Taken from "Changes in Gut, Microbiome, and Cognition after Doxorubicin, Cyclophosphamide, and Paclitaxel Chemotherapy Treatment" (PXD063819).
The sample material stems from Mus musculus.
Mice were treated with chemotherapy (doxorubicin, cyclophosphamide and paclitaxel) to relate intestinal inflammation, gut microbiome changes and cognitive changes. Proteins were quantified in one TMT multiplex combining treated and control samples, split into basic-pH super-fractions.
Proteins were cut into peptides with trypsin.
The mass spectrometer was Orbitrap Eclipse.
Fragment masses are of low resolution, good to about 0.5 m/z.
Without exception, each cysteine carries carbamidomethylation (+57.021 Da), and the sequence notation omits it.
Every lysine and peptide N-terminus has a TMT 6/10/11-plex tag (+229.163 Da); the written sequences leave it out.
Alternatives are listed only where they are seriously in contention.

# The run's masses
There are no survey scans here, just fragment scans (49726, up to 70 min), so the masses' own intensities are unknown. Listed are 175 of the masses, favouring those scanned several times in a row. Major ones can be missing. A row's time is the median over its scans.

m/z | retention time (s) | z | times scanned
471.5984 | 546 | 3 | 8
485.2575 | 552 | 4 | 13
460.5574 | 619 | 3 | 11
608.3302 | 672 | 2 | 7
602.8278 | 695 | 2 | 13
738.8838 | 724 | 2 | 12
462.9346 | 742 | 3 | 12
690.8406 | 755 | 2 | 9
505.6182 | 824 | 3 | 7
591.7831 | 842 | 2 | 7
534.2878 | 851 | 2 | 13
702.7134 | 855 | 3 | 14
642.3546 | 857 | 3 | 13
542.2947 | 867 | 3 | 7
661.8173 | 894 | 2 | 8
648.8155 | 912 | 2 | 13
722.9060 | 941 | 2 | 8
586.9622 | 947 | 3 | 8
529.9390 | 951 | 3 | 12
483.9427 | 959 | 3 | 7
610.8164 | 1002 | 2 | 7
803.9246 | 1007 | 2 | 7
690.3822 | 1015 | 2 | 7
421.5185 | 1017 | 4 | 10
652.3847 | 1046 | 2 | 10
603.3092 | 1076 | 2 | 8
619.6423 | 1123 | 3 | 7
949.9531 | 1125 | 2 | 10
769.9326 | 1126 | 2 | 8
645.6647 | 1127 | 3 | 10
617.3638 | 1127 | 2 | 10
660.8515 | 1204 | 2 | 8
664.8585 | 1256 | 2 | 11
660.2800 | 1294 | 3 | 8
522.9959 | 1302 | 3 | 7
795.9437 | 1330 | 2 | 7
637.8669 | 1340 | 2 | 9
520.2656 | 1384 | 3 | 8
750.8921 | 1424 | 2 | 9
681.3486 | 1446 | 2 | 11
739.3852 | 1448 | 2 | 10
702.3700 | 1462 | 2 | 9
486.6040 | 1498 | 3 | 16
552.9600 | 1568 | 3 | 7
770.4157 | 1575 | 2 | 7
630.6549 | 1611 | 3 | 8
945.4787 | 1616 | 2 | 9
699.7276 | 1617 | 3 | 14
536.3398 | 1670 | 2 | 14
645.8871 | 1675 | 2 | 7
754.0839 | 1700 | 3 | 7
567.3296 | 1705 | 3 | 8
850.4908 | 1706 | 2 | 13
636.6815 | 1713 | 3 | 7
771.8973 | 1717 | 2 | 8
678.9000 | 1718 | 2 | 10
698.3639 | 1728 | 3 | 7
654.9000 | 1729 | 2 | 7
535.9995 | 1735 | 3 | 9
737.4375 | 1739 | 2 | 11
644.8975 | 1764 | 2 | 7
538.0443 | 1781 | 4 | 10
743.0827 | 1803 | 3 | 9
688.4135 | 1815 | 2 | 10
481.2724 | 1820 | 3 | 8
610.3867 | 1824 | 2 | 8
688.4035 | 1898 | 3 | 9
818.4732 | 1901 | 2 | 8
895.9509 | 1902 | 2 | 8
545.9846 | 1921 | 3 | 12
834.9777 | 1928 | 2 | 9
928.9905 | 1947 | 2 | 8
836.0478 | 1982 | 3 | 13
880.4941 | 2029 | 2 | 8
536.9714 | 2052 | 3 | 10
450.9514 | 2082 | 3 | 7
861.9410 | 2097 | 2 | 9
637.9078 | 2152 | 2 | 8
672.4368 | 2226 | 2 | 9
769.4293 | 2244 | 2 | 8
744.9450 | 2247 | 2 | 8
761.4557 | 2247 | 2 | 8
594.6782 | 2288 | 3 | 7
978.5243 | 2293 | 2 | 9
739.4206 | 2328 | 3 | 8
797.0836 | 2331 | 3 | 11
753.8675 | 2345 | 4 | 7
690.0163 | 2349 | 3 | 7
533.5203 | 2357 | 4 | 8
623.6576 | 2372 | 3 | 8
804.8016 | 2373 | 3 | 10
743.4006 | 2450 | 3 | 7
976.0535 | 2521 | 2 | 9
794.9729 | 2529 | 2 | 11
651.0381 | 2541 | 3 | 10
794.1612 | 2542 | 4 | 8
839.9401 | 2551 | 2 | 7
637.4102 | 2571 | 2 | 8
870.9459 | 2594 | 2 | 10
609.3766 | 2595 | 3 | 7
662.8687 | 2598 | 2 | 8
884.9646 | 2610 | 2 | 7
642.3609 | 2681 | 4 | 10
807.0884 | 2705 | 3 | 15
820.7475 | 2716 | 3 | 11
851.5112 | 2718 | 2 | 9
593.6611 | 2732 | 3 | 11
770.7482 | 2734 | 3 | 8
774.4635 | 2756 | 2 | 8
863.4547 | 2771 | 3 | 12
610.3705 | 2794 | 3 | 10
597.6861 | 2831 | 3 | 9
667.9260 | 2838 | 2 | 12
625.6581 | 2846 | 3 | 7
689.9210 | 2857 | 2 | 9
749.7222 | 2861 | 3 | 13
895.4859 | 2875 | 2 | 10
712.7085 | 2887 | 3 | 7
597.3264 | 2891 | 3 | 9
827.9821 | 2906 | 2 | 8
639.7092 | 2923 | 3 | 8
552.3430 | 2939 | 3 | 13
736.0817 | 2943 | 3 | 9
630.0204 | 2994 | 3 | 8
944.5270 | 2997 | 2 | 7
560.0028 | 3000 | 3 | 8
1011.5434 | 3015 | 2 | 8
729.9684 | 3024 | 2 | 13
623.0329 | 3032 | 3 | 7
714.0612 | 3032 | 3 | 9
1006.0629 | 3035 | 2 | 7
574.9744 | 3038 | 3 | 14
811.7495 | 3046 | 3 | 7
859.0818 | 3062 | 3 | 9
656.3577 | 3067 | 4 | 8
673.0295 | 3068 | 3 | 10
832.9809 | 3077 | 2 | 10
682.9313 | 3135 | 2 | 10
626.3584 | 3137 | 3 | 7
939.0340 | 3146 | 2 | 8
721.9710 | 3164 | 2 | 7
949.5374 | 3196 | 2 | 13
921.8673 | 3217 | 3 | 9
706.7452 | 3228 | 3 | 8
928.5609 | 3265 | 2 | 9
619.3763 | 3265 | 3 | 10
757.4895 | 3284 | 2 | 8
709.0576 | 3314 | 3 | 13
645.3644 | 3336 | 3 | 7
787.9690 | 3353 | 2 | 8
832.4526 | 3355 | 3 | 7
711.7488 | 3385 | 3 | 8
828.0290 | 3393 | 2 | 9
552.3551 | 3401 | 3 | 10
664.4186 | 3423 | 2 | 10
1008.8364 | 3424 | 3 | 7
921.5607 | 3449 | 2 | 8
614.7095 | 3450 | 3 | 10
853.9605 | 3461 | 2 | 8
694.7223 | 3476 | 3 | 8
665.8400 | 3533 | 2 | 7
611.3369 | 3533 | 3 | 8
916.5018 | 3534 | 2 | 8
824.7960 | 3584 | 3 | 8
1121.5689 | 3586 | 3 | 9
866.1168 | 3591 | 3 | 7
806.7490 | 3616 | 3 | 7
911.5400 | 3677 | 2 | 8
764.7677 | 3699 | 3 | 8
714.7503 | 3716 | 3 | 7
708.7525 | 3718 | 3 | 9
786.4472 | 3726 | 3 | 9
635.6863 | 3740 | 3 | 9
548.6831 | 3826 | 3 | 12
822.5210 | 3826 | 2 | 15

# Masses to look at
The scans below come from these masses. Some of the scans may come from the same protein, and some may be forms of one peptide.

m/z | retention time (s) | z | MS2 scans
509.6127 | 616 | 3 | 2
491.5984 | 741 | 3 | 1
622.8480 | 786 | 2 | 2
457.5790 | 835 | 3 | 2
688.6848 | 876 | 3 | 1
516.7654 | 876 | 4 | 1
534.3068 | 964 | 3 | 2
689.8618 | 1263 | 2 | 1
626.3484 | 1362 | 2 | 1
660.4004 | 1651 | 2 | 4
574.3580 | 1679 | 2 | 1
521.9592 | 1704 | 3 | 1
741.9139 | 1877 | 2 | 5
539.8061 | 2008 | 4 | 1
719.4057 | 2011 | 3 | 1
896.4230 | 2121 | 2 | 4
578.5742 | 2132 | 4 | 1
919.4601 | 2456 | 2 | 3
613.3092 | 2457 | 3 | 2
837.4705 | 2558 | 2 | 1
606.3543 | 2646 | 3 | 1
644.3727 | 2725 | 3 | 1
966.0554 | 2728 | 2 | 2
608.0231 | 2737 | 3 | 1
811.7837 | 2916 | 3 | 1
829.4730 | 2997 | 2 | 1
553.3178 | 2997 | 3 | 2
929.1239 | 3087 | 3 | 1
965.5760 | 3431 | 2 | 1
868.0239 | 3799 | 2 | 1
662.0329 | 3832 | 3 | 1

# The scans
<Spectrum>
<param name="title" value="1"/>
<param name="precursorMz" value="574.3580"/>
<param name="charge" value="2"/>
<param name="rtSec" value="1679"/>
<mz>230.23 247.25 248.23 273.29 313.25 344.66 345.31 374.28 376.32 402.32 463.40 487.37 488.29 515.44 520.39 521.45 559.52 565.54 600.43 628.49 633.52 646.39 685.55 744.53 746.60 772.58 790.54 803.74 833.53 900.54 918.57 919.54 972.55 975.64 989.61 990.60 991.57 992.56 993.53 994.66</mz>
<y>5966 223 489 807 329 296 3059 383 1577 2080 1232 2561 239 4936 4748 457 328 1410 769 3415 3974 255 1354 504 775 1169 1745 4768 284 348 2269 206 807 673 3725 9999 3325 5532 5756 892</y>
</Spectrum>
Fragment ions: 515.44 [b3], 803.74 [y6], 520.39 [y3], 633.52 [y4], 628.49 [b4], 345.31 [b1], 487.37 [a3], 402.32 [b2], 376.32 [y1], 565.54 [p-H2O(2+)], 685.55 [b5], 463.40 [y2], 772.58 [b6], 746.60 [y5], 600.43 [a4], 744.53 [a6], 521.45 [y3 M+1], 374.28 [a2]
Interpretation: DGLLGSK
Match probability: 0.99
Protein: Hephaestin (Heph, Q9Z0Z4) (or a close relative)

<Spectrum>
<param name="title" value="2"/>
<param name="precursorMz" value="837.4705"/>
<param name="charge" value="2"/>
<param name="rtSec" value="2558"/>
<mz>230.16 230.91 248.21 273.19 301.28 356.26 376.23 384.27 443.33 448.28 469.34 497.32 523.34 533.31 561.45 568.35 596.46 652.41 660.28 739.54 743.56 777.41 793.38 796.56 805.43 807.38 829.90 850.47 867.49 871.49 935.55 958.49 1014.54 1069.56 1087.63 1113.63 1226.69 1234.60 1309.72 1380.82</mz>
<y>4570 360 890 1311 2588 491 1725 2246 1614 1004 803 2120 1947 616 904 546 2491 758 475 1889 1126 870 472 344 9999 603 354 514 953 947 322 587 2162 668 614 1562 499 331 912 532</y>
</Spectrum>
Fragment ions: 301.28 [b1], 1014.54 [y6], 523.34 [y2], 739.54 [y4], 376.23 [y1], 1113.63 [y7], 273.19 [a1], 448.28 [b2], 867.49 [y5], 561.45 [b3], 652.41 [y3], 533.31 [a3], 807.38 [b5], 850.47 [y5-NH3], 1226.69 [y8], 660.28 [b4], 935.55 [b6]
Interpretation: AM(ox)IVFQSEFK
Match probability: 0.99
Protein: Tetraspanin-8 (Tspan8, Q8R3G9)

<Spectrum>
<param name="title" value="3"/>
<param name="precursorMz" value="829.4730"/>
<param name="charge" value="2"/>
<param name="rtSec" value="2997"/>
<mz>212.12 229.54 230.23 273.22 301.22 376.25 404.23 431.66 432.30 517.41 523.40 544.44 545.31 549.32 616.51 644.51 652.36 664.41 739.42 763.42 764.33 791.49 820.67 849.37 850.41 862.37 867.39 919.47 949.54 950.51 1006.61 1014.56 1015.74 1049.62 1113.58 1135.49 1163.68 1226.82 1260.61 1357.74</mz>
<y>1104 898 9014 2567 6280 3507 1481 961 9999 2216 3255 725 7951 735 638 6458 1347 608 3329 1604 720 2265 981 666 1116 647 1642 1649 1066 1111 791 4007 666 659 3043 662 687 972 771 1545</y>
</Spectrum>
Against scan 2, this peptide measures about 16.00 Da lighter. Recurring here: that scan's y1, y2, y3, y4, y5, y6, y7 and y8. Shifted by that mass: scan 2's b2 to 432.30, b3 to 545.31, b4 to 644.51, b5 to 791.49, b6 to 919.47.
Fragment ions: 432.30 [b2], 545.31 [b3], 644.51 [b4], 301.22 [b1], 1014.56 [y6], 376.25 [y1], 739.42 [y4], 523.40 [y2], 1113.58 [y7], 273.22 [a1], 791.49 [b5], 517.41 [a3], 919.47 [b6], 867.39 [y5], 763.42 [a5], 1357.74 [y9], 404.23 [a2], 652.36 [y3], 850.41 [y5-NH3], 820.67 [p-H2O(2+)], 1226.82 [y8], 1006.61 [b7], 1015.74 [y6 M+1], 849.37 [y5-H2O], 1135.49 [b8], 616.51 [a4]
Interpretation: AMIVFQSEFK
Match probability: 0.99
Protein: Tetraspanin-8 (Tspan8, Q8R3G9)

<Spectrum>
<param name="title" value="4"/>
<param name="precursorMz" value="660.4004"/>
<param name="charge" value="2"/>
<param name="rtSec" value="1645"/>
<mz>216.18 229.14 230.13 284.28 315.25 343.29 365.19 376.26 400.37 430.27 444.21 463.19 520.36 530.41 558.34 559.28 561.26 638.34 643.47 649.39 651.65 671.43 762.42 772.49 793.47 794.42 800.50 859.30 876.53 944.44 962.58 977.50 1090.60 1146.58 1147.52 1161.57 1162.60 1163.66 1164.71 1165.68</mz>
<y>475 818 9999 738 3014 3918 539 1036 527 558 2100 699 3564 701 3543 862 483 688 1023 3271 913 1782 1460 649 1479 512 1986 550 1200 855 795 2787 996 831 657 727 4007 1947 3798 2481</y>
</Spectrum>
Fragment ions: 343.29 [b1], 520.36 [y3], 558.34 [b3], 649.39 [y4], 315.25 [a1], 977.50 [y7], 444.21 [b2], 800.50 [b5], 671.43 [b4], 762.42 [y5], 876.53 [y6], 376.26 [y1], 643.47 [a4], 651.65 [p-H2O(2+)], 559.28 [b3 M+1], 944.44 [b7], 530.41 [a3], 463.19 [y2], 772.49 [a5]
Interpretation: LTNIEGSK
Match probability: 0.99
Protein: Butyrophilin-like 6 (Btnl6, A2CG22)

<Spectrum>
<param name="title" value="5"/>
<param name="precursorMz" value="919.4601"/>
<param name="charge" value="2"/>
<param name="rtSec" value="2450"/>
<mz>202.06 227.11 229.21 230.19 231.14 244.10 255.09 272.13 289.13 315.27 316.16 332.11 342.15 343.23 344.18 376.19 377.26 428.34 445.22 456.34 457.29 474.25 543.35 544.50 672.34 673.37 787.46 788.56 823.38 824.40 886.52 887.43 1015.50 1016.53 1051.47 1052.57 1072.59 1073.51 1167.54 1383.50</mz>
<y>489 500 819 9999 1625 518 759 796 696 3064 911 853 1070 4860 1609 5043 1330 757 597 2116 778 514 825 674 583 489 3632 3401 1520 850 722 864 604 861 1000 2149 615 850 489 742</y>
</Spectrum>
Fragment ions: 376.19 [y3], 343.23 [b1], 787.46 [b5], 315.27 [a1], 456.34 [b2], 823.38 [y7], 377.26 [y3 M+1], 1051.47 [y9], 824.40 [y7 M+1], 543.35 [b3], 272.13 [y2-NH3], 457.29 [b2 M+1], 428.34 [a2], 886.52 [b6], 289.13 [y2], 1072.59 [b8], 1015.50 [b7], 672.34 [b4], 474.25 [y4-NH3]
Interpretation: LLSEDVEGFQDSNR
Match probability: 0.99
Protein: Hephaestin (Heph, Q9Z0Z4)

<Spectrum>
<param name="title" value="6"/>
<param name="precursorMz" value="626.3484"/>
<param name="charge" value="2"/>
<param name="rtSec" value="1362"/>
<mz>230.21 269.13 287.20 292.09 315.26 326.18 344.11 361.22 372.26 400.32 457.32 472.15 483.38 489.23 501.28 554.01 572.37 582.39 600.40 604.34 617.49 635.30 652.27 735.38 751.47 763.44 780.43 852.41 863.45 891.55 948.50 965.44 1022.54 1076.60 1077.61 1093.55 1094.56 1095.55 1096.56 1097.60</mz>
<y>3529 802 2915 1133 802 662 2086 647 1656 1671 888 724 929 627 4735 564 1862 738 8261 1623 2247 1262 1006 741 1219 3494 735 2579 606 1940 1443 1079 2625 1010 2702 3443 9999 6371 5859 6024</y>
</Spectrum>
Fragment ions: 600.40 [b4], 501.28 [b3], 763.44 [b5], 287.20 [b1], 1077.61 [b8], 852.41 [y7], 617.49 [p-H2O(2+)], 344.11 [y3-NH3], 891.55 [b6], 572.37 [a4], 400.32 [b2], 372.26 [a2], 948.50 [b7], 635.30 [y5-NH3], 751.47 [y6], 965.44 [y8], 652.27 [y5], 483.38 [b3-H2O or y8(2+)], 735.38 [a5], 582.39 [b4-H2O], 472.15 [y4-NH3], 361.22 [y3], 489.23 [y4], 863.45 [a6]
Interpretation: GLTVYQGER
Match probability: 0.99
Protein: Hephaestin (Heph, Q9Z0Z4)

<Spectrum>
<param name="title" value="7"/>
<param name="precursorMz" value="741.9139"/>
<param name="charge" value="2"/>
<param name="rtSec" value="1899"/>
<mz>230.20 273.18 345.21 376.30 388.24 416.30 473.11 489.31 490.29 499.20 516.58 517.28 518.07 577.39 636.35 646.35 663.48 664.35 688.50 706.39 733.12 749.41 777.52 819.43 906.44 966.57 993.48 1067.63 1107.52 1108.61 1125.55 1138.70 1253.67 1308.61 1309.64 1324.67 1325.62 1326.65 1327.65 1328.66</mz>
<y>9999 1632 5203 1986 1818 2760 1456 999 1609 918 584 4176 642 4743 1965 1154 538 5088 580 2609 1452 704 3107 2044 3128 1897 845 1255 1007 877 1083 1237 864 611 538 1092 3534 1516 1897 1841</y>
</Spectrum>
Fragment ions: 345.21 [b1], 664.35 [b4], 577.39 [y3], 517.28 [b3], 906.44 [b6], 777.52 [b5], 416.30 [b2], 706.39 [y4], 819.43 [y5], 376.30 [y1], 636.35 [a4], 966.57 [y6], 388.24 [a2], 490.29 [y2], 733.12 [p-H2O(2+)], 1067.63 [y7], 1138.70 [y8], 646.35 [b4-H2O], 1107.52 [b8], 489.31 [a3], 499.20 [b3-H2O], 1108.61 [b8 M+1], 993.48 [b7], 749.41 [a5], 688.50 [y4-H2O]
Interpretation: DATFLESNK
Match probability: 0.99
Protein: Hephaestin (Heph, Q9Z0Z4)

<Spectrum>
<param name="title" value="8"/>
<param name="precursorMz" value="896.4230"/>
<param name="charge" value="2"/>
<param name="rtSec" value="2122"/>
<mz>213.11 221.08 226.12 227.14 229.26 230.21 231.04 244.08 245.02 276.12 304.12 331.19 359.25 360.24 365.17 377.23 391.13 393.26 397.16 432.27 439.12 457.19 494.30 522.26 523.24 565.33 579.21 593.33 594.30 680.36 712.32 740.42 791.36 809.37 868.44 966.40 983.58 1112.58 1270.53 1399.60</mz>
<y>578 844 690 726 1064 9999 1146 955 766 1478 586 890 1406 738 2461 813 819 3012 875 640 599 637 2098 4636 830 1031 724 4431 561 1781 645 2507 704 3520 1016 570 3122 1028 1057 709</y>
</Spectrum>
Fragment ions: 522.26 [b2], 593.33 [b3], 809.37 [y6], 983.58 [b6], 393.26 [b1], 740.42 [b4], 365.17 [a1], 494.30 [a2], 680.36 [y5], 1270.53 [y10], 565.33 [a3], 1112.58 [b7], 868.44 [b5], 523.24 [b2 M+1], 579.21 [y4], 1399.60 [y11], 791.36 [y6-H2O], 712.32 [a4], 432.27 [y3], 304.12 [y2], 966.40 [b6-NH3], 594.30 [b3 M+1]
Interpretation: YEAFQDETFQER
Match probability: 0.99
Protein: Hephaestin (Heph, Q9Z0Z4)

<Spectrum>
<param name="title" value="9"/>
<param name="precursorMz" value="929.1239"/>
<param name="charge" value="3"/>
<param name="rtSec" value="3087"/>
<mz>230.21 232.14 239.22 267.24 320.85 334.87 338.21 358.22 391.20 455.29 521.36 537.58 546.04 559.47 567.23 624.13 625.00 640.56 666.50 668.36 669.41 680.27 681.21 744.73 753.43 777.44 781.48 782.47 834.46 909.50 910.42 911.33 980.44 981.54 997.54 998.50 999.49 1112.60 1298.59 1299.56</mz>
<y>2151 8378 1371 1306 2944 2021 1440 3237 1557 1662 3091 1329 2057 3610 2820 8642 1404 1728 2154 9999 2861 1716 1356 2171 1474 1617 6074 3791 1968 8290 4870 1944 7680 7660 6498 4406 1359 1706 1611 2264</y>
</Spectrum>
Fragment ions: 668.36 [b3], 624.13 [b8(2+)], 232.14 [y2], 909.50 [b5], 980.44 [b6], 997.54 [y9], 781.48 [b4], 910.42 [b5 M+1], 998.50 [y9 M+1], 782.47 [b4 M+1], 559.47 [b7(2+)], 358.22 [b1], 521.36 [b2], 669.41 [b3 M+1], 567.23 [y5], 744.73 [b10(2+)], 334.87 [b3(2+)], 834.46 [y8], 680.27 [y6], 1112.60 [y10], 455.29 [b5(2+)], 777.44 [y7], 1298.59 [y11], 391.20 [b4(2+)], 753.43 [a4]
Interpretation: QYFIQAHEIQWDYGPIGYDGR
Match probability: 0.99
Protein: Hephaestin (Heph, Q9Z0Z4)

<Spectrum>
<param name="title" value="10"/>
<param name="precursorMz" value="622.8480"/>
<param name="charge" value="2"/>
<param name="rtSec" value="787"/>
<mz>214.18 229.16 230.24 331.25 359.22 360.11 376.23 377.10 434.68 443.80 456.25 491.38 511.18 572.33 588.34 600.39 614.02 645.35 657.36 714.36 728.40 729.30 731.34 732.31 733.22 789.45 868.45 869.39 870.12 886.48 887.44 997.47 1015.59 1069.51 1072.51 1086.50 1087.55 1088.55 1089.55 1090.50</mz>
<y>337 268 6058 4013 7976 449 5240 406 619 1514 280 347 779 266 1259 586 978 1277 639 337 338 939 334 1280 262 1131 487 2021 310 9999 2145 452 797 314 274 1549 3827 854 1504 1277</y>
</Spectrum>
Fragment ions: 886.48 [y7], 359.22 [b1], 376.23 [y1], 331.25 [a1], 887.44 [y7 M+1], 869.39 [b7], 443.80 [y7(2+)], 732.31 [y5], 645.35 [y4], 588.34 [y3], 789.45 [y6], 614.02 [p-H2O(2+)], 657.36 [b5], 600.39 [b4], 868.45 [y7-H2O], 360.11 [b1 M+1], 377.10 [y1 M+1], 491.38 [y2], 714.36 [y5-H2O], 456.25 [b2], 572.33 [a4], 733.22 [y5 M+1]
Interpretation: EPGSGPDK
Match probability: 0.99
Protein: Hephaestin (Heph, Q9Z0Z4)

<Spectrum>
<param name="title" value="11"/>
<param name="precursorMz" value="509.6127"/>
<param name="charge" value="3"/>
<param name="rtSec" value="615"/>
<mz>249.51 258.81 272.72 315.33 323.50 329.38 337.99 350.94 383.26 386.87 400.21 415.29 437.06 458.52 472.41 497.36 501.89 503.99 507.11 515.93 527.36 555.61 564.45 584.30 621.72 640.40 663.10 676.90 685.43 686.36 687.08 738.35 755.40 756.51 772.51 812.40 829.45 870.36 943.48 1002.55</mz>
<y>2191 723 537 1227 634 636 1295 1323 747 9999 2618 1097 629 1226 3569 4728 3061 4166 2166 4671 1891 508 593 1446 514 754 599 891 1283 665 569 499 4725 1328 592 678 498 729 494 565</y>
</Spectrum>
Fragment ions: 386.87 [b5(2+)], 497.36 [y4], 755.40 [y7], 515.93 [b8(2+)], 503.99 [p-H2O(3+)], 472.41 [b7(2+)], 400.21 [y3], 507.11 [b8-H2O(2+) or b8-NH3(2+)], 527.36 [b3-NH3], 584.30 [y5], 756.51 [y7 M+1], 415.29 [a2 or b6(2+)], 676.90 [b11(2+)], 640.40 [b4-NH3], 383.26 [y3-NH3], 870.36 [y8], 812.40 [b6-NH3], 329.38 [b4(2+)], 564.45 [b9(2+)], 772.51 [b5], 272.72 [b3(2+)], 738.35 [y7-NH3], 829.45 [b6], 943.48 [b7]
Interpretation: RGTLDGNSPPQR
Match probability: 0.99
Protein: Hephaestin (Heph, Q9Z0Z4)

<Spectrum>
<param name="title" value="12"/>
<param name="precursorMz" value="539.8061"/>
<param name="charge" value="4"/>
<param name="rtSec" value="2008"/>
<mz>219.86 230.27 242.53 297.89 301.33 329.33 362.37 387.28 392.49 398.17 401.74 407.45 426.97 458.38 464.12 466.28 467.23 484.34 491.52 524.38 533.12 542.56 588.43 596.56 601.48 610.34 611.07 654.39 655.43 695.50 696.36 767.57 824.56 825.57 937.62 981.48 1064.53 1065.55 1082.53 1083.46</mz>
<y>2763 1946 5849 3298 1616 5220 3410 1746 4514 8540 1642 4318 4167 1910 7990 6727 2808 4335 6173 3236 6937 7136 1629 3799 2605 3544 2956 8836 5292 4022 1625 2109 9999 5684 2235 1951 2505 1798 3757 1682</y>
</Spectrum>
Fragment ions: 824.56 [y8], 654.39 [y6], 464.12 [b10(3+)], 466.28 [b2], 491.52 [b6(2+)], 825.57 [y8 M+1], 329.33 [b1], 484.34 [y4], 407.45 [b8(3+)], 426.97 [b5(2+)], 695.50 [b10(2+)], 1082.53 [b7], 610.34 [b8(2+) or y16(3+)], 362.37 [b4(2+)], 297.89 [b3(2+)], 467.23 [b2 M+1], 601.48 [b8-H2O(2+)], 1064.53 [b7-H2O], 937.62 [y9], 767.57 [y7], 981.48 [b6], 387.28 [y3], 1083.46 [b7 M+1], 588.43 [y11(2+)], 301.33 [a1]
Interpretation: VHQEEETHLGILGPVIR
Match probability: 0.99
Protein: Hephaestin (Heph, Q9Z0Z4)

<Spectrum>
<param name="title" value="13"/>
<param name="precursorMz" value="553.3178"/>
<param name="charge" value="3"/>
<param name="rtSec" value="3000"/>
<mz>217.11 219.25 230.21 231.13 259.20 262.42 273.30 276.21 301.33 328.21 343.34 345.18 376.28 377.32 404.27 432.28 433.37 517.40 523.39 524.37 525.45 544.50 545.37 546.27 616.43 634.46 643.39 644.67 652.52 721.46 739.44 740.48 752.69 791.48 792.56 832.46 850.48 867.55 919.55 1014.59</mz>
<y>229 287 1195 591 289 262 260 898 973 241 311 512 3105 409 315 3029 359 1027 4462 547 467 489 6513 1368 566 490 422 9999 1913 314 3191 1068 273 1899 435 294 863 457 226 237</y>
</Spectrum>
The same neutral mass as scan 3, at another charge and at about the same time. Shared peaks include that scan's b5, b6, y1, y2, y3, y4, y5 and y6.
Fragment ions: 545.37 [b3], 523.39 [y2], 739.44 [y4], 376.28 [y1], 432.28 [b2], 652.52 [y3], 791.48 [b5], 546.27 [b3 M+1], 740.48 [y4 M+1], 517.40 [a3], 301.33 [b1], 850.48 [y5-NH3], 616.43 [a4], 524.37 [y2 M+1], 634.46 [y3-H2O], 867.55 [y5], 792.56 [b5 M+1], 377.32 [y1 M+1], 433.37 [b2 M+1], 404.27 [a2], 721.46 [y4-H2O], 262.42 [y2(2+)], 1014.59 [y6], 919.55 [b6]
Interpretation: AMIVFQSEFK
Match probability: 0.99
Protein: Tetraspanin-8 (Tspan8, Q8R3G9)

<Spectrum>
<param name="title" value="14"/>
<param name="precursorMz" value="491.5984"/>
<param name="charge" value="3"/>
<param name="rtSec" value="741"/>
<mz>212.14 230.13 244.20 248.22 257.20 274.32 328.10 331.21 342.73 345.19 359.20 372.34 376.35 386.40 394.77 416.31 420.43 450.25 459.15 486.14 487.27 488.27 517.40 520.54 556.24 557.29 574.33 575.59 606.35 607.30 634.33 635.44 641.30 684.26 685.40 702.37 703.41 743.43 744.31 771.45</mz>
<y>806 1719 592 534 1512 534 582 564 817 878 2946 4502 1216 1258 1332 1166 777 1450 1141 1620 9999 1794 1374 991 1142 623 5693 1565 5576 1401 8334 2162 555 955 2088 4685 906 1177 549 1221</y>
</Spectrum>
Fragment ions: 487.27 [b2], 634.33 [b3], 574.33 [y6], 606.35 [a3], 702.37 [y7], 372.34 [y10(3+)], 359.20 [b1], 635.44 [b3 M+1], 685.40 [y7-NH3], 488.27 [b2 M+1], 257.20 [y2-NH3], 450.25 [b5(2+)], 517.40 [y5], 386.40 [b4(2+)], 771.45 [b4], 743.43 [a4], 416.31 [y4], 703.41 [y7 M+1], 345.19 [y3], 342.73 [y7-H2O(2+)], 420.43 [y8(2+)], 244.20 [b2(2+)], 328.10 [y3-NH3], 331.21 [a1], 274.32 [y2]
Interpretation: EQFHQGTAAVR
Match probability: 0.99
Protein: Butyrophilin-like 6 (Btnl6, A2CG22)

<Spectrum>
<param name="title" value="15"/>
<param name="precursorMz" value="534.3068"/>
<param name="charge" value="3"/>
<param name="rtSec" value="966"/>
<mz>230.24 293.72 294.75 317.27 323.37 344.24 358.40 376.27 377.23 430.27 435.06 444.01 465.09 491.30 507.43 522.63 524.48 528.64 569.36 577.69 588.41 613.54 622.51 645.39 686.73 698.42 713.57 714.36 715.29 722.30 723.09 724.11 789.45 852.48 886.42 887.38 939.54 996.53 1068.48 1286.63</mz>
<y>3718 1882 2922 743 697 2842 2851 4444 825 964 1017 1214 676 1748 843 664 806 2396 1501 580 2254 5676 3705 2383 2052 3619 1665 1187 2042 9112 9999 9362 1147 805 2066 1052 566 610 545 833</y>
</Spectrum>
Against scan 10, this peptide measures about 356.22 Da heavier. Shared peaks include that scan's y1, y2, y3, y4, y6, y7 and y7(2+).
Fragment ions: 613.54 [b10(2+)], 376.27 [y1], 698.42 [b4-NH3], 294.75 [y3(2+)], 528.64 [p-H2O(3+)], 645.39 [y4], 588.41 [y3], 886.42 [y7], 715.29 [b4 or y5-NH3], 293.72 [b3(2+)], 491.30 [y2], 569.36 [b3-NH3], 444.01 [y7(2+)], 789.45 [y6], 887.38 [y7 M+1], 430.27 [b2], 507.43 [b8(2+)], 377.23 [y1 M+1], 852.48 [b6-NH3], 317.27 [b1], 323.37 [y4(2+)], 996.53 [b8-NH3], 939.54 [b7-NH3]
Interpretation: SLREPGSGPDK
Match probability: 0.99
Protein: Hephaestin (Heph, Q9Z0Z4)

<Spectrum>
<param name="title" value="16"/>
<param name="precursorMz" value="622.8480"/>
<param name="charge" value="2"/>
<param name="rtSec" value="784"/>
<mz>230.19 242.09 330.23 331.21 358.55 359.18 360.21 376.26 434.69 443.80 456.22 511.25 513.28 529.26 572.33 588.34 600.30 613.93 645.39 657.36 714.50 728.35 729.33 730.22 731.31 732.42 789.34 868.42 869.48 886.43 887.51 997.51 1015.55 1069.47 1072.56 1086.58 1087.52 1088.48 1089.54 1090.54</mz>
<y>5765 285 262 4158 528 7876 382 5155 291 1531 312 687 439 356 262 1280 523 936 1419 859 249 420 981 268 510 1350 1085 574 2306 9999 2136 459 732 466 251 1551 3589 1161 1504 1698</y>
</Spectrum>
Same precursor as scan 10 and at about the same time. The peaks in common include scan 10's b5, y1, y3, y4, y5, y6, y7 and y7(2+).
Fragment ions: 886.43 [y7], 359.18 [b1], 376.26 [y1], 331.21 [a1], 869.48 [b7 or y7-NH3], 887.51 [y7 M+1], 443.80 [y7(2+)], 645.39 [y4], 732.42 [y5], 588.34 [y3], 789.34 [y6], 613.93 [p-H2O(2+)], 657.36 [b5], 868.42 [y7-H2O], 600.30 [b4], 513.28 [b3], 360.21 [b1 M+1], 456.22 [b2], 434.69 [y7-H2O(2+)], 572.33 [a4], 714.50 [y5-H2O]
Interpretation: EPGSGPDK
Match probability: 0.99
Protein: Hephaestin (Heph, Q9Z0Z4)

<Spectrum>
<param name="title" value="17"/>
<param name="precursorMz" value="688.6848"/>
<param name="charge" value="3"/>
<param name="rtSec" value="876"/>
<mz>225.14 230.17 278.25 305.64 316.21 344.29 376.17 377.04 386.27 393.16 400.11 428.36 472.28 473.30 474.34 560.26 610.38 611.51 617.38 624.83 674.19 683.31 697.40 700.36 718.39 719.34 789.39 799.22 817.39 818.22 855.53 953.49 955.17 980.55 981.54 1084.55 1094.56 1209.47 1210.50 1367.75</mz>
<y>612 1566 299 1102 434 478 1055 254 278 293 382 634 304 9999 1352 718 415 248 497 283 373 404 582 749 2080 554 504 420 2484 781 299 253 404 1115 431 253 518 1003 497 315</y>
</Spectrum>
Fragment ions: 473.30 [y2], 817.39 [b6 or y13(2+)], 718.39 [b5], 474.34 [y2 M+1], 980.55 [b7], 305.64 [y3(2+)], 376.17 [y1], 1209.47 [b9], 700.36 [b5-H2O], 560.26 [b3], 428.36 [y6(2+)], 697.40 [y4], 719.34 [b5 M+1], 1094.56 [b8], 789.39 [a6], 1210.50 [b9 M+1], 617.38 [b4], 344.29 [b1], 316.21 [a1], 981.54 [b7 M+1], 610.38 [y3], 1367.75 [b11], 855.53 [y6], 377.04 [y1 M+1], 1084.55 [y8], 953.49 [y7-NH3]
Interpretation: NSEGTVYNDGTSHPK
Match probability: 0.99
Protein: Hephaestin (Heph, Q9Z0Z4)

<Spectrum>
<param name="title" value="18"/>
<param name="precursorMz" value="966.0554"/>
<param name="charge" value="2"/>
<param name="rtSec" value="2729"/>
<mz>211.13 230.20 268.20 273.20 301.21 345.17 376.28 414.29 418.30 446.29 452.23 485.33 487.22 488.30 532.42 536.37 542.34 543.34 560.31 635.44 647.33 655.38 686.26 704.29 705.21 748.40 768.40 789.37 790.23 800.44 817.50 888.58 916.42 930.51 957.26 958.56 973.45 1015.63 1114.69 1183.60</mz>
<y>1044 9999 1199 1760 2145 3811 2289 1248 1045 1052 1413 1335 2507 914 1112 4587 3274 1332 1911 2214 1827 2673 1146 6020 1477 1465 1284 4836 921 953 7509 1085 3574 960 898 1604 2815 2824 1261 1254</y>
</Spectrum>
Fragment ions: 817.50 [b6], 704.29 [b5], 789.37 [a6], 536.37 [y2], 345.17 [b1], 916.42 [b7], 542.34 [b3-H2O], 1015.63 [y7], 973.45 [b8], 376.28 [y1], 635.44 [y3], 560.31 [b3], 647.33 [b4], 958.56 [y6], 705.21 [b5 M+1], 748.40 [y4], 1114.69 [y8], 1183.60 [b10], 686.26 [b5-H2O], 532.42 [a3], 446.29 [b2], 418.30 [a2], 800.44 [b6-NH3], 957.26 [p-H2O(2+)]
Interpretation: DTNSGLVGPLLVCK
Match probability: 0.99
Protein: Hephaestin (Heph, Q9Z0Z4)

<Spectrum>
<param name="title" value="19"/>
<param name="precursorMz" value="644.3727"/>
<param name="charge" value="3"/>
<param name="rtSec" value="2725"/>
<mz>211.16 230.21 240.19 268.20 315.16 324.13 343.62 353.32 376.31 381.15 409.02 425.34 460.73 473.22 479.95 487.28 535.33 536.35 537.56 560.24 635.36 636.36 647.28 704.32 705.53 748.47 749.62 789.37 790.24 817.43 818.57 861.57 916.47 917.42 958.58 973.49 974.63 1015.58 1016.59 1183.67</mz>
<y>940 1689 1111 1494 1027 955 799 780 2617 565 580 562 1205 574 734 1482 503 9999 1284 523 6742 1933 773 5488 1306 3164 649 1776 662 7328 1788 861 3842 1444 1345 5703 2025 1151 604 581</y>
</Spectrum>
Same neutral mass as scan 18, in a different charge state and at about the same time. The peaks in common include scan 18's b8, b10, y1, y2, y3, y4, y6 and y7.
Fragment ions: 536.35 [y2], 817.43 [b6], 635.36 [y3], 973.49 [b8], 704.32 [b5], 916.47 [b7], 748.47 [y4], 376.31 [y1], 974.63 [b8 M+1], 636.36 [y3 M+1], 818.57 [b6 M+1], 789.37 [a6], 487.28 [b8(2+)], 917.42 [b7 M+1], 958.58 [y6], 1015.58 [y7], 324.13 [b4(2+)], 861.57 [y5], 647.28 [b4], 479.95 [y6(2+)], 749.62 [y4 M+1], 1016.59 [y7 M+1], 1183.67 [b10], 560.24 [b3]
Interpretation: DTNSGLVGPLLVCK
Match probability: 0.99
Protein: Hephaestin (Heph, Q9Z0Z4)

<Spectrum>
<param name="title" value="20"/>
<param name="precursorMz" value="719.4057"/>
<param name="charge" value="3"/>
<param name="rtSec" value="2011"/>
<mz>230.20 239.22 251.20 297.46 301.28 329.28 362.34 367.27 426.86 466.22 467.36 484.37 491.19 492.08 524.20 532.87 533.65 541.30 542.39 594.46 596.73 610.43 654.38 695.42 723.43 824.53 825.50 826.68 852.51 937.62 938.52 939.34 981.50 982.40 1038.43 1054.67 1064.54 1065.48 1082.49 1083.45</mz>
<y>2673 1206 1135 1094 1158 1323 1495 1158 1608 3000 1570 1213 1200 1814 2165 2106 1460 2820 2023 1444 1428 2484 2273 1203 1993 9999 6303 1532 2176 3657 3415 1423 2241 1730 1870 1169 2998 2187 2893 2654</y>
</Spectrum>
Same neutral mass as scan 12, at another charge and at about the same time. The peaks in common include scan 12's b5(2+), b6, b6(2+), b7, y4, y6, y8 and y9.
Fragment ions: 824.53 [y8], 825.50 [y8 M+1], 937.62 [y9], 466.22 [b2], 1064.54 [b7-H2O], 1082.49 [b7], 541.30 [y5], 610.43 [b8(2+)], 654.38 [y6], 981.50 [b6], 852.51 [b5], 723.43 [b4], 982.40 [b6 M+1], 426.86 [b5(2+)], 362.34 [b4(2+)], 594.46 [b3], 329.28 [b1], 484.37 [y4], 695.42 [b10(2+) or a4], 491.19 [b6(2+)], 301.28 [a1]
Interpretation: VHQEEETHLGILGPVIR
Match probability: 0.99
Protein: Hephaestin (Heph, Q9Z0Z4)

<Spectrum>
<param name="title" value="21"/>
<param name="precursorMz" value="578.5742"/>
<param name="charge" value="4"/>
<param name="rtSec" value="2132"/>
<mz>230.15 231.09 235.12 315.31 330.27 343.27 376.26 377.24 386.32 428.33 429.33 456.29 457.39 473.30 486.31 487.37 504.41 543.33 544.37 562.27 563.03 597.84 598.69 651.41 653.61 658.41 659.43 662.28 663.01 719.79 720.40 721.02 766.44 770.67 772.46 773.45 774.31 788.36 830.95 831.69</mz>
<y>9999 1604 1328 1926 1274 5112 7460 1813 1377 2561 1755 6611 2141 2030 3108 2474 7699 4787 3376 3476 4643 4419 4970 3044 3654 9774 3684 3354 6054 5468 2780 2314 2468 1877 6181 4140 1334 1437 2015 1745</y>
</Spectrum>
Fragment ions: 658.41 [b4], 504.41 [y2], 376.26 [y1], 456.29 [b2], 772.46 [b5], 719.79 [y8(2+)], 343.27 [b1], 543.33 [b3], 597.84 [y6(2+)], 659.43 [b4 M+1], 662.28 [y7(2+)], 651.41 [y3], 428.33 [a2], 766.44 [y4], 457.39 [b2 M+1], 830.95 [b11(2+)], 315.31 [a1], 770.67 [y9(2+)], 377.24 [y1 M+1]
Interpretation: LLSDNTDEAKDFQK
Match probability: 0.99
Protein: Tetraspanin-8 (Tspan8, Q8R3G9)

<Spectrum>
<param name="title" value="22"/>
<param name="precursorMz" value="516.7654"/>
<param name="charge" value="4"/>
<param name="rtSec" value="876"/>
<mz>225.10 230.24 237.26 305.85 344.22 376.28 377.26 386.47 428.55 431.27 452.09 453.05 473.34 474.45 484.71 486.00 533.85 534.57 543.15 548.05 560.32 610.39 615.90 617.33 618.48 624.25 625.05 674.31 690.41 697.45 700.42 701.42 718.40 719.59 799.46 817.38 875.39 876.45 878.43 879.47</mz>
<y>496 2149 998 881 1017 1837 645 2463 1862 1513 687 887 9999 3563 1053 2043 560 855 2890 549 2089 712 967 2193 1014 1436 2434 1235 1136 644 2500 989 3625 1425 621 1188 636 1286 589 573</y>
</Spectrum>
Same neutral mass as scan 17, at another charge and at about the same time. Shared peaks include that scan's b4, b5, y1, y2, y3, y3(2+), y4 and y6(2+).
Fragment ions: 473.34 [y2], 718.40 [b5], 474.45 [y2 M+1], 700.42 [b5-H2O], 617.33 [b4], 560.32 [b3], 486.00 [y7(2+)], 428.55 [y6(2+)], 376.28 [y1], 431.27 [b2], 624.25 [y9(2+)], 719.59 [b5 M+1], 674.31 [y10(2+)], 817.38 [b6 or y13(2+)], 690.41 [a5], 344.22 [b1], 618.48 [b4 M+1], 237.26 [y2(2+)], 701.42 [b5-H2O M+1], 305.85 [y3(2+)], 610.39 [y3], 377.26 [y1 M+1], 697.45 [y4], 799.46 [b6-H2O], 533.85 [y8-H2O(2+)], 548.05 [b8(2+)]
Interpretation: NSEGTVYNDGTSHPK
Match probability: 0.99
Protein: Hephaestin (Heph, Q9Z0Z4)

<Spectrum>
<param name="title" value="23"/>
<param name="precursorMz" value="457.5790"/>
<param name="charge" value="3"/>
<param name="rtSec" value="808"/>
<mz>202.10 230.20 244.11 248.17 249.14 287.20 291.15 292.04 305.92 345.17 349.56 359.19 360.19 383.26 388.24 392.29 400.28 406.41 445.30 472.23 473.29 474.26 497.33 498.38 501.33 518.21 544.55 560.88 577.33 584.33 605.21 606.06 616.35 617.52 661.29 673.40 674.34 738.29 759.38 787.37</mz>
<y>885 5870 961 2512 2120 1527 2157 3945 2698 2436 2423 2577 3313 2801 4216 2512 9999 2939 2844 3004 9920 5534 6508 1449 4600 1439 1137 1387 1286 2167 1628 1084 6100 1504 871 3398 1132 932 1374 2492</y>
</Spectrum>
Compared with scan 11, this peptide measures about 156.10 Da lighter. The peaks in common include that scan's y3, y4 and y5. Moved by the same mass: that scan's b5 to 616.35 (b4 here), b6 to 673.40 (b5 here), b7 to 787.37 (b6 here).
Fragment ions: 400.28 [y3], 473.29 [a3], 497.33 [y4], 616.35 [b4], 501.33 [b3], 388.24 [b2], 673.40 [b5], 360.19 [a2], 383.26 [y3-NH3], 787.37 [b6], 349.56 [y6(2+)], 584.33 [y5], 287.20 [b1], 617.52 [b4 M+1], 498.38 [y4 M+1], 674.34 [b5 M+1]
Interpretation: GTLDGNSPPQR
Match probability: 0.99
Protein: Hephaestin (Heph, Q9Z0Z4)

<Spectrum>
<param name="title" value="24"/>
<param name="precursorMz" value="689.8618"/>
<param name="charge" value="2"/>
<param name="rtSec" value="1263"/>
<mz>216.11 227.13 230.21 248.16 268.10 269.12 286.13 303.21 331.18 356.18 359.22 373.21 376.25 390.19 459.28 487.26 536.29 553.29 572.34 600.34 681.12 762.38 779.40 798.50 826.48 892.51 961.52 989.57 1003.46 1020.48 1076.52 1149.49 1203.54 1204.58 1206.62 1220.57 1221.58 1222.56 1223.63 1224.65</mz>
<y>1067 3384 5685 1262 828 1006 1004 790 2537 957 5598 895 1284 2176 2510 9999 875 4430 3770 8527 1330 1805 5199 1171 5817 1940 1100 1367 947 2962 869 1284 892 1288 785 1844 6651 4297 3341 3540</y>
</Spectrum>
Fragment ions: 487.26 [b2], 600.34 [b3], 826.48 [b5], 359.22 [b1], 779.40 [y6], 553.29 [y4], 572.34 [a3], 1020.48 [y8], 331.18 [a1], 459.28 [a2], 390.19 [y3], 892.51 [y7], 762.38 [y6-NH3], 989.57 [b6], 681.12 [p-H2O(2+)], 1204.58 [b8], 798.50 [a5], 961.52 [a6], 286.13 [y2-NH3], 1003.46 [y8-NH3], 373.21 [y3-NH3], 536.29 [y4-NH3], 1076.52 [b7], 268.10 [y4-H2O(2+)], 303.21 [y2]
Interpretation: EQLPEYSQR
Match probability: 0.99
Protein: Butyrophilin-like 6 (Btnl6, A2CG22)

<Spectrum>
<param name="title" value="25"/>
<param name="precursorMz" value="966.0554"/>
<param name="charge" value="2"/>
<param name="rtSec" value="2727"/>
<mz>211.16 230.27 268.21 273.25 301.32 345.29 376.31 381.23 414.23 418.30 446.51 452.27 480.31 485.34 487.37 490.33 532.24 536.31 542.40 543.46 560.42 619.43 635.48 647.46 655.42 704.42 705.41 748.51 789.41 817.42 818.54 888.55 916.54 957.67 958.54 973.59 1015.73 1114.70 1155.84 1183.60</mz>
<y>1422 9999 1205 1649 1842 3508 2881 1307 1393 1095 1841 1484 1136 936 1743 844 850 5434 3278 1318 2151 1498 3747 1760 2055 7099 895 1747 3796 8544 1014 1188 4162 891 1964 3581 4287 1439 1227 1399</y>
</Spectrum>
Same precursor as scan 18 and at about the same time. Recurring here: scan 18's b10, y1, y2, y3, y4, y6, y7 and y8.
Fragment ions: 817.42 [b6], 704.42 [b5], 536.31 [y2], 1015.73 [y7], 916.54 [b7], 635.48 [y3], 973.59 [b8], 345.29 [b1], 542.40 [b3-H2O], 376.31 [y1], 560.42 [b3], 958.54 [y6], 647.46 [b4], 748.51 [y4], 619.43 [a4], 1114.70 [y8], 1183.60 [b10], 543.46 [b3-H2O M+1], 888.55 [a7], 418.30 [a2], 818.54 [b6 M+1], 705.41 [b5 M+1], 532.24 [a3]
Interpretation: DTNSGLVGPLLVCK
Match probability: 0.99
Protein: Hephaestin (Heph, Q9Z0Z4)

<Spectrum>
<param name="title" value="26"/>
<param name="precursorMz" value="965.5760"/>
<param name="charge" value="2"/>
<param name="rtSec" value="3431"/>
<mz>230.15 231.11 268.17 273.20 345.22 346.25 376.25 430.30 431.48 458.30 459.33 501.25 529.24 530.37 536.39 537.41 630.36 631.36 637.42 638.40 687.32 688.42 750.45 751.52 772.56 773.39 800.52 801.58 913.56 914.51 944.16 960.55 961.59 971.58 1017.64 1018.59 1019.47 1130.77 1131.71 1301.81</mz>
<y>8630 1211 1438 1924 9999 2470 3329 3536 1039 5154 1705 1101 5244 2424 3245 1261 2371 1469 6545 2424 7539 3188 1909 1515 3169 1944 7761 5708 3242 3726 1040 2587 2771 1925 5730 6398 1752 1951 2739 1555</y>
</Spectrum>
Fragment ions: 345.22 [b1], 800.52 [b6], 687.32 [b5], 637.42 [y3], 1017.64 [y7], 529.24 [b3], 458.30 [b2], 430.30 [a2], 376.25 [y1], 536.39 [y2], 913.56 [b7], 688.42 [b5 M+1], 960.55 [y6], 530.37 [b3 M+1], 638.40 [y3 M+1], 630.36 [b4], 1130.77 [y8], 750.45 [y4], 459.33 [b2 M+1], 537.41 [y2 M+1], 501.25 [a3]
Interpretation: DIATGLIGPLITCK
Match probability: 0.99
Protein: Hephaestin (Heph, Q9Z0Z4)

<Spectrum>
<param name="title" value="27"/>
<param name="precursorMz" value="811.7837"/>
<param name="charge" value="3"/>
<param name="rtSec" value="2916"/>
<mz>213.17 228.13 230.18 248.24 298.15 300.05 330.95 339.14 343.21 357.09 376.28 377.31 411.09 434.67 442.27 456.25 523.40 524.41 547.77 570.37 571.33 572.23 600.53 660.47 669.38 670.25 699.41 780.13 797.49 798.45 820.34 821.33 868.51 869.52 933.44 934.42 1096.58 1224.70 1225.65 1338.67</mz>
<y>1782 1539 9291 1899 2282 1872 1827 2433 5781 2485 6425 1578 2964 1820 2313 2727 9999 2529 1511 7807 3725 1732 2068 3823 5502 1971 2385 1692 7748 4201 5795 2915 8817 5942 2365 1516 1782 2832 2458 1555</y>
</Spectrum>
Fragment ions: 523.40 [y2], 868.51 [b6], 570.37 [b3], 797.49 [b5], 376.28 [y1], 869.52 [b6 M+1], 820.34 [y4], 343.21 [b1], 669.38 [b4 or b11(2+)], 798.45 [b5 M+1], 660.47 [y3], 571.33 [b3 M+1], 821.33 [y4 M+1], 1224.70 [b10], 456.25 [b2], 524.41 [y2 M+1], 1225.65 [b10 M+1], 933.44 [y5], 330.95 [y3(2+)], 1096.58 [y6], 377.31 [y1 M+1], 934.42 [y5 M+1]
Interpretation: ILNVQAPDSGIYICHFK
Match probability: 0.99
Protein: Butyrophilin-like 6 (Btnl6, A2CG22)

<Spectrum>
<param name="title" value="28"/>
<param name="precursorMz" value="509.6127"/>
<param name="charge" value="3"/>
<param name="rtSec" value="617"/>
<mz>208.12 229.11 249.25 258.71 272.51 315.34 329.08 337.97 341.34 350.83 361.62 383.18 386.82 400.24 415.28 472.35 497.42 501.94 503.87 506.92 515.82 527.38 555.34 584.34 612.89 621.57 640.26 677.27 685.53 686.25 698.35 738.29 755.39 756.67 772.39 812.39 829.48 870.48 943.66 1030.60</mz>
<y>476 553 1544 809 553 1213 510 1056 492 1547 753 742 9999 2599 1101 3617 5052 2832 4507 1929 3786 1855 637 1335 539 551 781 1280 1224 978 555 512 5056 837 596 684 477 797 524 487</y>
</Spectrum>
Same precursor as scan 11 and at about the same time. Recurring here: that scan's b7(2+), b8(2+), b11(2+), y3, y4, y5, y7 and y8.
Fragment ions: 386.82 [b5(2+)], 755.39 [y7], 497.42 [y4], 503.87 [p-H2O(3+)], 515.82 [b8(2+)], 472.35 [b7(2+)], 400.24 [y3], 506.92 [b8-H2O(2+)], 527.38 [b3-NH3], 249.25 [y4(2+)], 584.34 [y5], 677.27 [b11(2+)], 415.28 [a2 or b6(2+)], 870.48 [y8], 383.18 [y3-NH3], 555.34 [b9-H2O(2+)], 772.39 [b5], 698.35 [y6], 612.89 [b10(2+)], 943.66 [b7], 1030.60 [b8], 829.48 [b6]
Interpretation: RGTLDGNSPPQR
Match probability: 0.99
Protein: Hephaestin (Heph, Q9Z0Z4)

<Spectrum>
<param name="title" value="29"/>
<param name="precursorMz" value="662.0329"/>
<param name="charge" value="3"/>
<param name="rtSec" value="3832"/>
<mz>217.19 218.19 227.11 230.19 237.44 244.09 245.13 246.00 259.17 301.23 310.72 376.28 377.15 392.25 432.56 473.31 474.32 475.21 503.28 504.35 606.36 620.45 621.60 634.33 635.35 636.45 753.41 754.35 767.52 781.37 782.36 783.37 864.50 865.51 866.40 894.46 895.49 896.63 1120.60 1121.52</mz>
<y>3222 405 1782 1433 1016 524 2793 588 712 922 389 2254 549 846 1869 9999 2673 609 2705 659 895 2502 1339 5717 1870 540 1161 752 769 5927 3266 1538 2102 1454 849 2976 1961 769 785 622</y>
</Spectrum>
Fragment ions: 473.31 [y2], 781.37 [b5], 634.33 [b4], 782.36 [b5 M+1], 894.46 [b6], 503.28 [b3], 474.32 [y2 M+1], 620.45 [y3], 376.28 [y1], 864.50 [y5], 895.49 [b6 M+1], 635.35 [b4 M+1], 865.51 [y5 M+1], 621.60 [y3 M+1], 753.41 [a5], 237.44 [y2(2+)], 301.23 [b1], 606.36 [a4], 1120.60 [b8], 767.52 [y4], 504.35 [b3 M+1], 1121.52 [b8 M+1], 377.15 [y1 M+1], 310.72 [y3(2+)]
Interpretation: AMAMFLPEPFFPK
Match probability: 0.99
Protein: Butyrophilin-like 6 (Btnl6, A2CG22)

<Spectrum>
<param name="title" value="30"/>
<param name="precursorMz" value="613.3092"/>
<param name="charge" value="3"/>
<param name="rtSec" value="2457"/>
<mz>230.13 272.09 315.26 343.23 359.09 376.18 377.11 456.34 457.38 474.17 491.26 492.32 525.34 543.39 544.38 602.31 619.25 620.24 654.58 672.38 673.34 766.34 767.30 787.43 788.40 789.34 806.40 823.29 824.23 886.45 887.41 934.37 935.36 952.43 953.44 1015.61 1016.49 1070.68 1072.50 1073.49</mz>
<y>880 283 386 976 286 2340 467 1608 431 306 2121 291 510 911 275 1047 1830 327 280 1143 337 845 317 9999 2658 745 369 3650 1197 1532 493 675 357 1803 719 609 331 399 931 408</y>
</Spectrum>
Same neutral mass as scan 5, at another charge and at about the same time. Shared peaks include scan 5's b3, b4, b5, b6, b7, b8, y3 and y7.
Fragment ions: 787.43 [b5], 823.29 [y7], 788.40 [b5 M+1], 376.18 [y3], 491.26 [y4], 619.25 [y5], 952.43 [y8], 456.34 [b2], 886.45 [b6], 824.23 [y7 M+1], 672.38 [b4], 343.23 [b1], 1072.50 [b8], 543.39 [b3], 766.34 [y6], 953.44 [y8 M+1], 934.37 [y8-H2O], 1015.61 [b7], 525.34 [b3-H2O], 887.41 [b6 M+1], 377.11 [y3 M+1], 457.38 [b2 M+1], 1073.49 [b8 M+1], 315.26 [a1], 806.40 [y7-NH3], 673.34 [b4 M+1], 1016.49 [b7 M+1], 620.24 [y5 M+1], 767.30 [y6 M+1], 474.17 [y4-NH3], 492.32 [y4 M+1], 359.09 [y3-NH3], 544.38 [b3 M+1]
Interpretation: LLSEDVEGFQDSNR
Match probability: 0.99
Protein: Hephaestin (Heph, Q9Z0Z4)

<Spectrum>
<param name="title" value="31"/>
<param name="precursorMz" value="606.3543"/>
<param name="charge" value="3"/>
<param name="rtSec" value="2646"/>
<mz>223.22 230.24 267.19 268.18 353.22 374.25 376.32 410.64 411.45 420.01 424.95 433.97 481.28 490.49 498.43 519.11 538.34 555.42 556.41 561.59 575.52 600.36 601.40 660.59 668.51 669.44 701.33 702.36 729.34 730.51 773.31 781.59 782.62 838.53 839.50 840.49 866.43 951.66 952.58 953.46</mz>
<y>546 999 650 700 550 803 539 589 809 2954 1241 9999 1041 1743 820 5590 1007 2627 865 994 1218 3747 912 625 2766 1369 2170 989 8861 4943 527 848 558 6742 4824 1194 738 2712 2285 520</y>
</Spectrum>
Fragment ions: 433.97 [b6(2+)], 729.34 [b5], 838.53 [y8], 519.11 [b8(2+)], 730.51 [b5 M+1], 600.36 [b4], 420.01 [y8(2+)], 668.51 [y6], 951.66 [y9], 555.42 [y5], 490.49 [b7(2+)], 669.44 [y6 M+1], 575.52 [b9(2+)], 481.28 [b7-H2O(2+) or y4-NH3], 538.34 [y5-NH3], 601.40 [b4 M+1], 556.41 [y5 M+1], 781.59 [y7], 498.43 [y4], 374.25 [b2], 866.43 [b6], 660.59 [b11(2+)], 782.62 [y7 M+1]
Interpretation: SGPEEHLGILGPLIR
Match probability: 0.99
Protein: Hephaestin (Heph, Q9Z0Z4)

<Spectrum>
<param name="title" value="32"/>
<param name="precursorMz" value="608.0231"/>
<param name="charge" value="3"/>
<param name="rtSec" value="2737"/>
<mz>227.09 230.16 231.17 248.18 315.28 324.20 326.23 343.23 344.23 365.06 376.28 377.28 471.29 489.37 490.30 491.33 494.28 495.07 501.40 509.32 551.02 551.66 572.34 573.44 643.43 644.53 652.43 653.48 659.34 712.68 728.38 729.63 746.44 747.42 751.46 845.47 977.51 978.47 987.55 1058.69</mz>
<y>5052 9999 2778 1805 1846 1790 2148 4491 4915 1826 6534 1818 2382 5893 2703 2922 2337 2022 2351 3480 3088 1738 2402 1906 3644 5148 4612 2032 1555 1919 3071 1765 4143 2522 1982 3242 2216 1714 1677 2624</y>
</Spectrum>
Fragment ions: 376.28 [y1], 489.37 [y2], 652.43 [y3], 746.44 [b6], 845.47 [b7], 728.38 [b6-H2O], 1058.69 [y7-H2O], 471.29 [b3], 977.51 [y6], 653.48 [y3 M+1], 751.46 [y4], 377.28 [y1 M+1], 978.47 [y6 M+1], 659.34 [b5]
Interpretation: VAAMGSVPEVYIK
Match probability: 0.99
Protein: Butyrophilin-like 6 (Btnl6, A2CG22)

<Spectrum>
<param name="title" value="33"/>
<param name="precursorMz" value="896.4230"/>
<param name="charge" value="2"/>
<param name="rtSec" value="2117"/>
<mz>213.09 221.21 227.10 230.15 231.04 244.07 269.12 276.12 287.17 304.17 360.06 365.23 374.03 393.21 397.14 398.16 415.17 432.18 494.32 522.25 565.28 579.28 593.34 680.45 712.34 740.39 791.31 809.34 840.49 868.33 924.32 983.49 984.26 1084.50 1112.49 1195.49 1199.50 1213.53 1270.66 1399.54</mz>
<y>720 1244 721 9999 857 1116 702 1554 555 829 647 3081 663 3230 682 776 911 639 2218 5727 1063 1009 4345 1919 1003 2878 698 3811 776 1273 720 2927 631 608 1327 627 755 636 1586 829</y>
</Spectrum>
The same precursor as scan 8 and at about the same time. Shared peaks include scan 8's b7, y2, y3, y4, y5, y6, y10 and y11.
Fragment ions: 522.25 [b2], 593.34 [b3], 809.34 [y6], 393.21 [b1], 365.23 [a1], 983.49 [b6], 740.39 [b4], 494.32 [a2], 680.45 [y5], 1270.66 [y10], 1112.49 [b7], 868.33 [b5], 565.28 [a3], 579.28 [y4], 712.34 [a4], 415.17 [y3-NH3], 1399.54 [y11], 304.17 [y2], 840.49 [a5], 1199.50 [y9], 924.32 [y7], 791.31 [y6-H2O], 432.18 [y3], 1213.53 [b8], 1195.49 [b8-H2O], 1084.50 [a7], 287.17 [y2-NH3]
Interpretation: YEAFQDETFQER
Match probability: 0.99
Protein: Hephaestin (Heph, Q9Z0Z4)

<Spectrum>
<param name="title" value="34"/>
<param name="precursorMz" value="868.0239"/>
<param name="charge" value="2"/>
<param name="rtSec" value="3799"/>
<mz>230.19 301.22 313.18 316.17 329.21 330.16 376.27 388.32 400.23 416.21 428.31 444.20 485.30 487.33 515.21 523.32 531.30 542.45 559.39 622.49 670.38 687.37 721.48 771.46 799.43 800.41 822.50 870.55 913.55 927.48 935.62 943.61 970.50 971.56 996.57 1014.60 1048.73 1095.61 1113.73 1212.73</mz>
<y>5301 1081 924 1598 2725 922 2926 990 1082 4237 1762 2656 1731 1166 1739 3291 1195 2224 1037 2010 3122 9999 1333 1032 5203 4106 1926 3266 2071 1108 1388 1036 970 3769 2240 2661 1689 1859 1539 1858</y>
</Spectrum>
Fragment ions: 687.37 [b5], 416.21 [b2], 523.32 [y2], 376.27 [y1], 1014.60 [b8], 996.57 [b8-H2O], 913.55 [b7], 622.49 [y3], 822.50 [y5], 1095.61 [b9-H2O], 1212.73 [b10], 515.21 [b3], 1048.73 [y7], 1113.73 [b9], 935.62 [y6], 721.48 [y4], 487.33 [a3], 388.32 [a2]
Interpretation: GEVGDILTVVFK
Match probability: 0.99
Protein: Hephaestin (Heph, Q9Z0Z4)

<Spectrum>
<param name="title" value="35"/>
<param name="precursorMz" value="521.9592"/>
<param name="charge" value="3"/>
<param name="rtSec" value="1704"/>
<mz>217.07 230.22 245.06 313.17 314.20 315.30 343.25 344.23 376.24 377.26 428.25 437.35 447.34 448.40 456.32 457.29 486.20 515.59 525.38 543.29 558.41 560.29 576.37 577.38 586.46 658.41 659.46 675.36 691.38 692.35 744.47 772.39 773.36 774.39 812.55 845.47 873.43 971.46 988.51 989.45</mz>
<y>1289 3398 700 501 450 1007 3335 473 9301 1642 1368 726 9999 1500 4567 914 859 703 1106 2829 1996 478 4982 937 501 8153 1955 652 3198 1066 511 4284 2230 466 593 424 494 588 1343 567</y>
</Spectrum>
Relative to scan 21, the neutral mass is about 747.41 Da lighter. Recurring here: that scan's b1, b2, b3, b4, b5 and y1.
Fragment ions: 447.34 [y2], 376.24 [y1], 658.41 [b4], 576.37 [y3], 456.32 [b2], 772.39 [b5], 343.25 [b1], 691.38 [y4], 543.29 [b3], 773.36 [b5 M+1], 558.41 [y3-H2O], 659.46 [b4 M+1], 377.26 [y1 M+1], 448.40 [y2 M+1], 428.25 [b6-H2O(2+) or a2], 988.51 [b7], 525.38 [b3-H2O], 692.35 [y4 M+1], 315.30 [a1], 577.38 [y3 M+1], 457.29 [b2 M+1], 486.20 [b7-H2O(2+) or b7-NH3(2+)], 437.35 [b6(2+)], 971.46 [b7-NH3], 989.45 [b7 M+1], 873.43 [b6]
Interpretation: LLSDNTDEAK
Match probability: 0.99
Protein: Tetraspanin-8 (Tspan8, Q8R3G9)

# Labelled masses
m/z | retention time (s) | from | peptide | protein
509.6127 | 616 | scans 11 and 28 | RGTLDGNSPPQR | Heph
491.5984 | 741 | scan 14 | EQFHQGTAAVR | Btnl6
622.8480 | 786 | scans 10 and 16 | EPGSGPDK | Heph
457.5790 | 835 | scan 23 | GTLDGNSPPQR | Heph
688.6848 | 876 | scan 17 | NSEGTVYNDGTSHPK | Heph
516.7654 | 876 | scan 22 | NSEGTVYNDGTSHPK | Heph
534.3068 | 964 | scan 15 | SLREPGSGPDK | Heph
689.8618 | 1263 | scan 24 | EQLPEYSQR | Btnl6
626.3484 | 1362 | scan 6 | GLTVYQGER | Heph
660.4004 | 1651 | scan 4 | LTNIEGSK | Btnl6
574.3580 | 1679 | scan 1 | DGLLGSK | Heph (or a close relative)
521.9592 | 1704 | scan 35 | LLSDNTDEAK | Tspan8
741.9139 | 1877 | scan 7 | DATFLESNK | Heph
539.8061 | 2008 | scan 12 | VHQEEETHLGILGPVIR | Heph
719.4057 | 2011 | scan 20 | VHQEEETHLGILGPVIR | Heph
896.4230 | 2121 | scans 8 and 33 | YEAFQDETFQER | Heph
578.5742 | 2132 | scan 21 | LLSDNTDEAKDFQK | Tspan8
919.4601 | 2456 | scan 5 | LLSEDVEGFQDSNR | Heph
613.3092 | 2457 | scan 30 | LLSEDVEGFQDSNR | Heph
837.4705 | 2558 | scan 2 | AM(ox)IVFQSEFK | Tspan8
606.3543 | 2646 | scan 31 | SGPEEHLGILGPLIR | Heph
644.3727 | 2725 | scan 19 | DTNSGLVGPLLVCK | Heph
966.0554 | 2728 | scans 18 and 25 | DTNSGLVGPLLVCK | Heph
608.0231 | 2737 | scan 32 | VAAMGSVPEVYIK | Btnl6
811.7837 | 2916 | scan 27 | ILNVQAPDSGIYICHFK | Btnl6
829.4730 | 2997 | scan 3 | AMIVFQSEFK | Tspan8
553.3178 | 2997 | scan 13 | AMIVFQSEFK | Tspan8
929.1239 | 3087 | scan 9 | QYFIQAHEIQWDYGPIGYDGR | Heph
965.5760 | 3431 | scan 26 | DIATGLIGPLITCK | Heph
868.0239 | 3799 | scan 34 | GEVGDILTVVFK | Heph
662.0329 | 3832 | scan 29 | AMAMFLPEPFFPK | Btnl6

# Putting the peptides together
- Scans 1, 5, 6, 7, 8, 9, 10, 11, 12, 15, 16, 17, 18, 19, 20, 22, 23, 25, 26, 28, 30, 31, 33 and 34: 16 peptides of Hephaestin (Heph, Q9Z0Z4). These scans cover residues 194-219, 381-401, 405-415, 433-461, 492-506, 547-560, 605-618, 773-779, 800-826, 954-962 and 976-984 of its 1157 residues. 1 of the peptides could also come from a close relative.
- Scans 2, 3, 13, 21 and 35: 3 peptides of Tetraspanin-8 (Tspan8, Q8R3G9). These scans cover residues 127-150 of its 235 residues.
- Scans 4, 14, 24, 27, 29 and 32: 6 peptides of Butyrophilin-like 6 (Btnl6, A2CG22). These scans cover residues 89-97, 103-130, 144-156, 233-245 and 393-400 of its 539 residues.